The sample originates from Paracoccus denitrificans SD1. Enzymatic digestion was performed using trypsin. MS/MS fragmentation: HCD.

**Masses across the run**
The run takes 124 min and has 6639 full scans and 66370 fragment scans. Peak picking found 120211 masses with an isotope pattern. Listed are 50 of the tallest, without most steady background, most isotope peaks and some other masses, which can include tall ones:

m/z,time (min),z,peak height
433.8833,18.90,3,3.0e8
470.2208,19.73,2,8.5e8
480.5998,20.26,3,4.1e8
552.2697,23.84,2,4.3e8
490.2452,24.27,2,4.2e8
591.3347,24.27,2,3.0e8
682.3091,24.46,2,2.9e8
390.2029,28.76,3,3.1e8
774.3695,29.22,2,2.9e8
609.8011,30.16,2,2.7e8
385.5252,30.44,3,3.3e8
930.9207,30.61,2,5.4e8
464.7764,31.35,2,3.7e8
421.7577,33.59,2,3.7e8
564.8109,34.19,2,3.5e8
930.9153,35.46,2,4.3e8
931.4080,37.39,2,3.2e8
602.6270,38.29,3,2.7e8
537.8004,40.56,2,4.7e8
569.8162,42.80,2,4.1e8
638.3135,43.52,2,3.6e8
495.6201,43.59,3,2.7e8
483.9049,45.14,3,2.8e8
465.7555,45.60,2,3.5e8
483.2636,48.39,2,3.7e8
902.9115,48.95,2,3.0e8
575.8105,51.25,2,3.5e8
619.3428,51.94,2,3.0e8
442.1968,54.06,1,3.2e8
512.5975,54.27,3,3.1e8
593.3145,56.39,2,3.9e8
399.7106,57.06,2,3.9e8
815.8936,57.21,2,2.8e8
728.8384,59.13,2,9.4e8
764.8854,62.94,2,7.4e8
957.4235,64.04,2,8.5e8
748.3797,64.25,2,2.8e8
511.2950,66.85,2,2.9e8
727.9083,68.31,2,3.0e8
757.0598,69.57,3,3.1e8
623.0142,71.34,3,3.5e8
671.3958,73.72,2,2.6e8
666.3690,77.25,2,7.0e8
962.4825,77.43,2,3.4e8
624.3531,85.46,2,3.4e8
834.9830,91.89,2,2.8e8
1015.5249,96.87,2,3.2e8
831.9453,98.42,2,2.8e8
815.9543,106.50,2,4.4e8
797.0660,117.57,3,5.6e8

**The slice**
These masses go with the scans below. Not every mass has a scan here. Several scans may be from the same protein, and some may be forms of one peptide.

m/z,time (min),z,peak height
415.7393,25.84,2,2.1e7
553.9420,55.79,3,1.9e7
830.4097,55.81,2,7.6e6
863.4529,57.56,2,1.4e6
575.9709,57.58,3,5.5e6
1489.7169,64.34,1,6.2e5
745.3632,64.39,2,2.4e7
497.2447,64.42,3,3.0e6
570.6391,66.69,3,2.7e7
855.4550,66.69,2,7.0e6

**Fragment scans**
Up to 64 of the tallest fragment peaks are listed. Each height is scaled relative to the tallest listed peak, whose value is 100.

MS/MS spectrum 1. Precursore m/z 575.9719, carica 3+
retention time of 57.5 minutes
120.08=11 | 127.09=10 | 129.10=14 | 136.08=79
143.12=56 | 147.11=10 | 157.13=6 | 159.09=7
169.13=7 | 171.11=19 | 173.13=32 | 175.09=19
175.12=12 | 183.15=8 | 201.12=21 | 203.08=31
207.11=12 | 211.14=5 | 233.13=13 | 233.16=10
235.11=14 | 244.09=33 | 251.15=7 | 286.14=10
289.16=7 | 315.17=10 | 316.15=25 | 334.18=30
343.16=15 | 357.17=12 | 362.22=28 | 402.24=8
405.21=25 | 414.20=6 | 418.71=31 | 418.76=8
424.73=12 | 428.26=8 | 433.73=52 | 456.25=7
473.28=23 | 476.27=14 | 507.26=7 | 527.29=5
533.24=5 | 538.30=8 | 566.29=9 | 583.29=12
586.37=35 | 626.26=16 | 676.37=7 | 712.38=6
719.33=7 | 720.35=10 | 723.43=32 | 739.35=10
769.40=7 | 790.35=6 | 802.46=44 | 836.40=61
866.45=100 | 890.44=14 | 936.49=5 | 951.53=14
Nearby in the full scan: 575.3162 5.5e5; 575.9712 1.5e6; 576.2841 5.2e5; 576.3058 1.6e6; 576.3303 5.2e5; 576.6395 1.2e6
Best match: GIYAIGDAVPGPM(ox)LAHK [highly likely, 90%]
Marked peaks: y1-H2O at 129.10, imm Y at 136.08, a2 at 143.12, y1 at 147.11, b2 at 171.11, int. GDA at 244.09, int. IGD at 286.14, b3 at 334.18, int. GDAV at 343.16, int. AIGD at 357.17, b4 at 405.21, y8^2+ at 433.73, int. PGPM(ox)LA at 583.29, y6 at 712.38, y7 at 769.40, y8-CH4SO at 802.46, y8 at 866.45

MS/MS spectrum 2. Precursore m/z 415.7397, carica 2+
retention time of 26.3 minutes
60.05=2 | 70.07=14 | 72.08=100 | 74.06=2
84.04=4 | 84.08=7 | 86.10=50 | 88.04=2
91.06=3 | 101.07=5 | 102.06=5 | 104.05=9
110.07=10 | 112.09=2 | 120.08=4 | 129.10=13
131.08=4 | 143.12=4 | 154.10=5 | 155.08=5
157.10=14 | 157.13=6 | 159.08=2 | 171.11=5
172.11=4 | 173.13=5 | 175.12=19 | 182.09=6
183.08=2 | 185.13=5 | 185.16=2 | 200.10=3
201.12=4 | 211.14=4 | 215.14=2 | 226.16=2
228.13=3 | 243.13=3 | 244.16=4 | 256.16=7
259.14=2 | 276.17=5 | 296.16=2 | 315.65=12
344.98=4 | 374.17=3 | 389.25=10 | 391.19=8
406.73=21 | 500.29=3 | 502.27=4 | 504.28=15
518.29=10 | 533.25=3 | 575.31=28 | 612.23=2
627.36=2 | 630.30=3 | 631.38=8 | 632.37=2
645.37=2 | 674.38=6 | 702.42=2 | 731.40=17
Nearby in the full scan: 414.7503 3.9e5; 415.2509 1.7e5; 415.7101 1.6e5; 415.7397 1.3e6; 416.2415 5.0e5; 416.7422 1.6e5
Best match: VGVALTDR [almost certain, 98%]
Marked peaks: imm V at 72.08, imm T at 74.06, imm L/I at 86.10, imm D at 88.04, imm R-NH3 at 112.09, a2 at 129.10, int. VA-CO at 143.12, b2 at 157.10, int. AL-CO at 157.13, int. VA at 171.11, y1 at 175.12, int. AL at 185.13, int. LT at 215.14, int. GVA at 228.13, b3 at 256.16, y3-NH3 at 374.17, y3 at 391.19, precursor-H2O^2+ at 406.73, y4 at 504.28, y5 at 575.31, y6 at 674.38, y7 at 731.40

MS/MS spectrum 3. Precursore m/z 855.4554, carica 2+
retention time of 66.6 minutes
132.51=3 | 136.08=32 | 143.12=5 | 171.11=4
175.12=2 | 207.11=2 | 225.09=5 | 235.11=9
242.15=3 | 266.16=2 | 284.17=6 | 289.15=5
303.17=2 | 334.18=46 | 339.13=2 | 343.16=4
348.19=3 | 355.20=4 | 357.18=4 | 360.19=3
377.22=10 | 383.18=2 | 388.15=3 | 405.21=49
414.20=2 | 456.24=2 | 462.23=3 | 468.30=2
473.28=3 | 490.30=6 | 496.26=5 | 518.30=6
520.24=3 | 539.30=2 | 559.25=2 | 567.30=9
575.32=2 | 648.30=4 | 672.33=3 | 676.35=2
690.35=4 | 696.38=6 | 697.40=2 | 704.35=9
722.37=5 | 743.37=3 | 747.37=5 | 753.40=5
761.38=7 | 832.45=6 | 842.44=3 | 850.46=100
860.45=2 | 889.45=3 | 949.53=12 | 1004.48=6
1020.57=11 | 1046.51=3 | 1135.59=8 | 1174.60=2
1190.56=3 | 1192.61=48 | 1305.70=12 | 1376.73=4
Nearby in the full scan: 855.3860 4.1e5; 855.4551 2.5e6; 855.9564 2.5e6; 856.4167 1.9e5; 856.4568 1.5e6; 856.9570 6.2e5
Against scan 1, the neutral mass is about 16.00 Da lighter. Recurring here: scan 1's b2, b3 and b4. Moved by the same mass: scan 1's y6 to 696.38, y7 to 753.40, y8 to 850.46.
Best match: GIYAIGDAVPGPMLAHK [almost certain, 99%]
Marked peaks: imm Y at 136.08, a2 at 143.12, b2 at 171.11, int. YA-CO at 207.11, int. YA at 235.11, int. AIG at 242.15, y2-H2O at 266.16, y2 at 284.17, b3 at 334.18, int. GDAV at 343.16, int. IYA at 348.19, y3 at 355.20, int. AIGD at 357.18, a4 at 377.22, int. PGPM at 383.18, b4 at 405.21, y4 at 468.30, a5 at 490.30, int. PGPML at 496.26, b5 at 518.30, int. PGPMLA at 567.30, b6 at 575.32, b7-H2O at 672.33, b7 at 690.35, y6 at 696.38, b8-H2O at 743.37, y7 at 753.40, b8 at 761.38, a9 at 832.45, b9-H2O at 842.44, y8 at 850.46, b9 at 860.45, y9 at 949.53, y10 at 1020.57, y11 at 1135.59, y12-H2O at 1174.60, y12 at 1192.61, y13 at 1305.70, y14 at 1376.73

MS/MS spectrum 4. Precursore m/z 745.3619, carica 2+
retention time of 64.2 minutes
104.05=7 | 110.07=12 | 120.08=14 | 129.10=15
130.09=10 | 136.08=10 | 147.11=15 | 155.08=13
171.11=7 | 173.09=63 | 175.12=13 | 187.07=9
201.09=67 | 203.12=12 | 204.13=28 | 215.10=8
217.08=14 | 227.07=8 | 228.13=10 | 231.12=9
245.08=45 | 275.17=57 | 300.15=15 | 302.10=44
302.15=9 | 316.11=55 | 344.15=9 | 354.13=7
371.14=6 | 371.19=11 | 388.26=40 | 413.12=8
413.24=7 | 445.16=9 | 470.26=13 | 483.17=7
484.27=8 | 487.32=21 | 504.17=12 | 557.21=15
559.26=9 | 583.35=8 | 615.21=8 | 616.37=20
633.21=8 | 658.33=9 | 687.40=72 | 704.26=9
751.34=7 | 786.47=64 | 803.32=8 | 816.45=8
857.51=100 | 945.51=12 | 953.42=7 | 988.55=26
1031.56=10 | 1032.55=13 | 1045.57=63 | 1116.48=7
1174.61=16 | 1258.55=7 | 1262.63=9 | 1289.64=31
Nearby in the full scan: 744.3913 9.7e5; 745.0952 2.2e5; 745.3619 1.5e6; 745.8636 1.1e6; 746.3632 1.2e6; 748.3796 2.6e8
Best match: AEDEGMAVAEVIAGK [almost certain, 99%]
Marked peaks: imm M at 104.05, y1-H2O at 129.10, y1-NH3 at 130.09, y1 at 147.11, int. AV at 171.11, a2 at 173.09, int. EG at 187.07, b2 at 201.09, y2 at 204.13, int. ED-CO at 217.08, int. ED-H2O at 227.07, int. ED at 245.08, y3 at 275.17, int. VAE at 300.15, int. DEG at 302.10, int. MAV at 302.15, b3 at 316.11, int. AVAE at 371.19, y4 at 388.26, int. AEVI at 413.24, b4 at 445.16, y5 at 487.32, b6-H2O at 615.21, y6 at 616.37, b6 at 633.21, y7 at 687.40, b7 at 704.26, y8 at 786.47, b8 at 803.32, y9 at 857.51, y10 at 988.55, y11 at 1045.57, y12 at 1174.61, y13 at 1289.64

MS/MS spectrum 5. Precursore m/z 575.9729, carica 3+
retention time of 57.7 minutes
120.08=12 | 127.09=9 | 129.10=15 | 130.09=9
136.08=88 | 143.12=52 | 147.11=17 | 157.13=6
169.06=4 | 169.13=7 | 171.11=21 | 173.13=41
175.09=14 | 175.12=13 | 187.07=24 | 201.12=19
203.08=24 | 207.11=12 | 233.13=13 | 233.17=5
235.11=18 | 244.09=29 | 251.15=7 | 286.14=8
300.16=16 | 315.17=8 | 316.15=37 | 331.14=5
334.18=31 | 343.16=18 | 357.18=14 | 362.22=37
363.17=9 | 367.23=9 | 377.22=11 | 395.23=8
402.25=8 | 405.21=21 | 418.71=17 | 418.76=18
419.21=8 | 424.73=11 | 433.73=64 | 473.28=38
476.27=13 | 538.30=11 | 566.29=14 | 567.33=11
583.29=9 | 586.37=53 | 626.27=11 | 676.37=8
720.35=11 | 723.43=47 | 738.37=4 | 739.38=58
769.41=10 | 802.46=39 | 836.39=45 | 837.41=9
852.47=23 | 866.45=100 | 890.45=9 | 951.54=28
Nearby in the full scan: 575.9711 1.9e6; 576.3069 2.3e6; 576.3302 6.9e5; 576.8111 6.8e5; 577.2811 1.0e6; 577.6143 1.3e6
The same precursor as scan 1 and at about the same time. Shared peaks include that scan's b2, b3, b4, y1, y7, y8 and y8^2+.
Best match: GIYAIGDAVPGPM(ox)LAHK [highly likely, 90%]
Marked peaks: y1-H2O at 129.10, y1-NH3 at 130.09, imm Y at 136.08, a2 at 143.12, y1 at 147.11, b2 at 171.11, int. GDA at 244.09, int. IGD at 286.14, b3 at 334.18, int. GDAV at 343.16, int. AIGD at 357.18, b4 at 405.21, y8^2+ at 433.73, int. PGPM(ox)LA at 583.29, y7 at 769.41, y8-CH4SO at 802.46, y8 at 866.45

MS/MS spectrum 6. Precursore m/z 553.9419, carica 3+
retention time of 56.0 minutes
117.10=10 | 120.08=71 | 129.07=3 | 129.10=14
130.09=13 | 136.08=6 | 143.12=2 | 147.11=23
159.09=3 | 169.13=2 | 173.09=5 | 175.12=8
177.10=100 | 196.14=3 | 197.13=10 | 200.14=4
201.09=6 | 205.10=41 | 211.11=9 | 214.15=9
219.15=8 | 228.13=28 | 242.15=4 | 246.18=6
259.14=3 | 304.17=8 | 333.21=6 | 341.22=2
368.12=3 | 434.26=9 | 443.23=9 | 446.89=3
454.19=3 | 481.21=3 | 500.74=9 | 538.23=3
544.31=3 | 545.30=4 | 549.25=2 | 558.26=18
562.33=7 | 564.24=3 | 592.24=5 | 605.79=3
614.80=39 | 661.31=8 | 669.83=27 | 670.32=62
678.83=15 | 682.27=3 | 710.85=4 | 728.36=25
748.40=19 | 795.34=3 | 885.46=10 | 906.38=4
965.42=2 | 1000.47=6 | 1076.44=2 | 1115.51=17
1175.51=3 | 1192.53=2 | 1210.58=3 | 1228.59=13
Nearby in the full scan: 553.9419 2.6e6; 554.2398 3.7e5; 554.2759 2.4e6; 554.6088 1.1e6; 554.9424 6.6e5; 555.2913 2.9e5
Best match: GFVQIDDHWQTSVK [almost certain, 99%]
Marked peaks: imm F at 120.08, y1-H2O at 129.10, y1-NH3 at 130.09, y1 at 147.11, imm W at 159.09, a2 at 177.10, int. VQ-CO at 200.14, b2 at 205.10, int. QI-CO at 214.15, int. VQ at 228.13, int. QI at 242.15, y2 at 246.18, b3 at 304.17, y3 at 333.21, int. VQI at 341.22, int. DDH at 368.12, y4 at 434.26, y7^2+ at 443.23, int. IDDH at 481.21, y8^2+ at 500.74, y5-H2O at 544.31, y5-NH3 at 545.30, y9-H2O^2+ at 549.25, y9^2+ at 558.26, y10-H2O^2+ at 605.79, y10^2+ at 614.80, y11-H2O^2+ at 669.83, y11-NH3^2+ at 670.32, y11^2+ at 678.83, y12^2+ at 728.36, y6 at 748.40, y7 at 885.46, y9 at 1115.51, y10-H2O at 1210.58, y10 at 1228.59

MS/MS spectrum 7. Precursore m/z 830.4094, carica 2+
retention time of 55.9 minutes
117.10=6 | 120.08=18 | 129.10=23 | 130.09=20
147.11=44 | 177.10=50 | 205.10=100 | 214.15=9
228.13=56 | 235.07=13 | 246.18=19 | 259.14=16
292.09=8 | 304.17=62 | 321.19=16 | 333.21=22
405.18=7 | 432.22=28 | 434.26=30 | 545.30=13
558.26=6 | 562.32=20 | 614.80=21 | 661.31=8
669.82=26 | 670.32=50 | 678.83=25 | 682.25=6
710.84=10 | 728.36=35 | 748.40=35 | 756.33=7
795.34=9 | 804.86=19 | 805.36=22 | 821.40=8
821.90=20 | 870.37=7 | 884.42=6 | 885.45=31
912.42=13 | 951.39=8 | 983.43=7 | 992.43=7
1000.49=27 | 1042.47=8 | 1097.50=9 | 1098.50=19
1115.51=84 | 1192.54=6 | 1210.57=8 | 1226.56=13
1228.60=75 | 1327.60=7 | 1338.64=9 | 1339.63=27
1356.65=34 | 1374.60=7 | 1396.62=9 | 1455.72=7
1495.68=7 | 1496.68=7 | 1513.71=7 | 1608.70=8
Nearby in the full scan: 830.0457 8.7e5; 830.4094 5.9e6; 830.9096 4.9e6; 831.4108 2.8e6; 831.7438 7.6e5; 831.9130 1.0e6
Same neutral mass as scan 6, at another charge and at about the same time. Recurring here: that scan's y6, y7, y9, y9^2+, y10, y10^2+, y11^2+ and y12^2+.
Best match: GFVQIDDHWQTSVK [almost certain, 99%]
Marked peaks: imm F at 120.08, y1-H2O at 129.10, y1-NH3 at 130.09, y1 at 147.11, a2 at 177.10, b2 at 205.10, int. VQ at 228.13, y2 at 246.18, b3 at 304.17, y3 at 333.21, b4 at 432.22, y4 at 434.26, y9^2+ at 558.26, y5 at 562.32, y10^2+ at 614.80, y11-H2O^2+ at 669.82, y11-NH3^2+ at 670.32, y11^2+ at 678.83, y12^2+ at 728.36, y6 at 748.40, precursor-NH3^2+ at 821.90, y7 at 885.45, b8 at 912.42, y8 at 1000.49, y9-H2O at 1097.50, b9 at 1098.50, y9 at 1115.51, b10 at 1226.56, y10 at 1228.60, b11 at 1327.60, y11-H2O at 1338.64, y11-NH3 at 1339.63, y11 at 1356.65, b12-H2O at 1396.62, y12 at 1455.72, b13-NH3 at 1496.68, b13 at 1513.71

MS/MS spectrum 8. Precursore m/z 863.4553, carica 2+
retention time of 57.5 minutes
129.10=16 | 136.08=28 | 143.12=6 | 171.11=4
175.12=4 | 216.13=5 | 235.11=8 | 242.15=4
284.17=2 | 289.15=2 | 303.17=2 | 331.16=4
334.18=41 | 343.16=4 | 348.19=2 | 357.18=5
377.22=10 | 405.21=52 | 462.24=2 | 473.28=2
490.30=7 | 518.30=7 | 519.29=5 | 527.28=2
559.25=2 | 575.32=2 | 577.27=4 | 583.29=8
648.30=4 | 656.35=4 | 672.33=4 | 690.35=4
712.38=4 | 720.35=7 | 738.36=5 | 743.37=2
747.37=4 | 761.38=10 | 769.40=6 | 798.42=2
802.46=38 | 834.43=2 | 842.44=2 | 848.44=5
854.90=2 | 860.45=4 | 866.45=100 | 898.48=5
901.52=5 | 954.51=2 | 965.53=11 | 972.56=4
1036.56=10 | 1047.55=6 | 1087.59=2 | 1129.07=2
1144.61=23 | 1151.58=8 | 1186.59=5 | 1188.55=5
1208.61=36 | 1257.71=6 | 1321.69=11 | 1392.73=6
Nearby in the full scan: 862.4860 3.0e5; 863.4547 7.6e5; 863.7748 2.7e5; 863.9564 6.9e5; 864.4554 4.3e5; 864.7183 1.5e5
The same neutral mass as scan 5, at another charge and at about the same time. Shared peaks include that scan's b2, b3, b4, y7 and y8.
Best match: GIYAIGDAVPGPM(ox)LAHK [almost certain, 99%]
Marked peaks: y1-H2O at 129.10, imm Y at 136.08, a2 at 143.12, b2 at 171.11, int. YA at 235.11, int. AIG at 242.15, y2 at 284.17, b3 at 334.18, int. GDAV at 343.16, int. IYA at 348.19, int. AIGD at 357.18, a4 at 377.22, b4 at 405.21, a5 at 490.30, b5 at 518.30, b6 at 575.32, int. PGPM(ox)LA at 583.29, b7-H2O at 672.33, b7 at 690.35, y6 at 712.38, b8-H2O at 743.37, b8 at 761.38, y7 at 769.40, y8-CH4SO at 802.46, b9-H2O at 842.44, b9 at 860.45, y8 at 866.45, y9 at 965.53, y10-CH4SO at 972.56, y10 at 1036.56, y11-CH4SO at 1087.59, y12-CH4SO at 1144.61, y11 at 1151.58, y12 at 1208.61, y13 at 1321.69, y14 at 1392.73

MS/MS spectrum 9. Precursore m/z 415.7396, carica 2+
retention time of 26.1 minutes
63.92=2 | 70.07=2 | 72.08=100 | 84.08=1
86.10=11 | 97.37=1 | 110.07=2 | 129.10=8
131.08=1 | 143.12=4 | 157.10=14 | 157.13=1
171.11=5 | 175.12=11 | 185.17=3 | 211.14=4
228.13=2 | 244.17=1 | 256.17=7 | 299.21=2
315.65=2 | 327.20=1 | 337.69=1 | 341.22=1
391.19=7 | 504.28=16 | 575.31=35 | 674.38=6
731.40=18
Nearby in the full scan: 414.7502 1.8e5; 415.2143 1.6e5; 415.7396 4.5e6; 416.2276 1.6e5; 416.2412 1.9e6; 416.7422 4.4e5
The same precursor as scan 2 and at about the same time. Recurring here: that scan's b2, b3, y1, y3, y4, y5, y6 and y7.
Best match: VGVALTDR [almost certain, 99%]
Marked peaks: imm V at 72.08, imm L/I at 86.10, a2 at 129.10, int. VA-CO at 143.12, b2 at 157.10, int. VA at 171.11, y1 at 175.12, int. GVA at 228.13, b3 at 256.17, a4 at 299.21, b4 at 327.20, y6^2+ at 337.69, int. GVAL at 341.22, y3 at 391.19, y4 at 504.28, y5 at 575.31, y6 at 674.38, y7 at 731.40

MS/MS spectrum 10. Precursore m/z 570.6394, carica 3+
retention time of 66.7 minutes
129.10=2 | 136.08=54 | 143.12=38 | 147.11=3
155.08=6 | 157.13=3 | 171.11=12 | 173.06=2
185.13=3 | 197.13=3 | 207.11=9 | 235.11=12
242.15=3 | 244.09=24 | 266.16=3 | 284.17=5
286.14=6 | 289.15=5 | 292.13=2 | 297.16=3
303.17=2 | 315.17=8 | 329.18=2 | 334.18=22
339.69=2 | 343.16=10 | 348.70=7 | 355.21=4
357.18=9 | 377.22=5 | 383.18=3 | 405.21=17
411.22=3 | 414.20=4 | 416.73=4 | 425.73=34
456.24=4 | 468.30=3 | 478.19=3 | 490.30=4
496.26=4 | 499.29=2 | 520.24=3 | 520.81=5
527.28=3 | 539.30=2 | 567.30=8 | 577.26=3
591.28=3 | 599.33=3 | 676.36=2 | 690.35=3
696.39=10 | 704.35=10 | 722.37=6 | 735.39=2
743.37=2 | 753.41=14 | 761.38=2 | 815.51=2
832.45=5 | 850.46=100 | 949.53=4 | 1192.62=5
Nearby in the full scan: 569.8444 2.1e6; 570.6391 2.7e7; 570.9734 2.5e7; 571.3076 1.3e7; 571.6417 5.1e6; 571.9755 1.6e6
Same neutral mass as scan 3, in a different charge state and at about the same time. Shared peaks include scan 3's y2, y3, y4, y6, y7, y8, y9 and y12.
Best match: GIYAIGDAVPGPMLAHK [almost certain, 99%]
Marked peaks: y1-H2O at 129.10, imm Y at 136.08, a2 at 143.12, y1 at 147.11, int. PG at 155.08, int. AI-CO at 157.13, b2 at 171.11, int. GD at 173.06, int. AI at 185.13, int. VP at 197.13, int. YA-CO at 207.11, int. YA at 235.11, int. AIG at 242.15, int. GDA at 244.09, y2-H2O at 266.16, y2 at 284.17, int. IGD at 286.14, b3 at 334.18, int. GDAV at 343.16, y6^2+ at 348.70, y3 at 355.21, int. AIGD at 357.18, a4 at 377.22, int. PGPM at 383.18, b4 at 405.21, y8^2+ at 425.73, y4 at 468.30, int. PGPML at 496.26, int. PGPMLA at 567.30, y5 at 599.33, b7 at 690.35, y6 at 696.39, b8-H2O at 743.37, y7 at 753.41, b8 at 761.38, y8 at 850.46, y9 at 949.53, y12 at 1192.62

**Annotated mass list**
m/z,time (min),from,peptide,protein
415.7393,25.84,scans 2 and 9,VGVALTDR,Dihydrolipoyl dehydrogenase (A1AZG9)
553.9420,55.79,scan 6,GFVQIDDHWQTSVK,Dihydrolipoyl dehydrogenase (A1AZG9)
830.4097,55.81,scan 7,GFVQIDDHWQTSVK,Dihydrolipoyl dehydrogenase (A1AZG9)
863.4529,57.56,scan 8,GIYAIGDAVPGPM(ox)LAHK,Dihydrolipoyl dehydrogenase (A1AZG9)
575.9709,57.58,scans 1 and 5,GIYAIGDAVPGPM(ox)LAHK,Dihydrolipoyl dehydrogenase (A1AZG9)
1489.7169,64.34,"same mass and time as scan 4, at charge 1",AEDEGMAVAEVIAGK,Dihydrolipoyl dehydrogenase (A1AZG9)
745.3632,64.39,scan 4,AEDEGMAVAEVIAGK,Dihydrolipoyl dehydrogenase (A1AZG9)
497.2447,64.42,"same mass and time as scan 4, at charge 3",AEDEGMAVAEVIAGK,Dihydrolipoyl dehydrogenase (A1AZG9)
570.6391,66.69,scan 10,GIYAIGDAVPGPMLAHK,Dihydrolipoyl dehydrogenase (A1AZG9)
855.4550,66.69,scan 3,GIYAIGDAVPGPMLAHK,Dihydrolipoyl dehydrogenase (A1AZG9)

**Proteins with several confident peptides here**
- Scans 1, 2, 3, 4, 5, 6, 7, 8, 9 and 10: 4 peptides of Dihydrolipoyl dehydrogenase (Pden_0551, A1AZG9). These scans cover residues 283-336 of its 464 residues.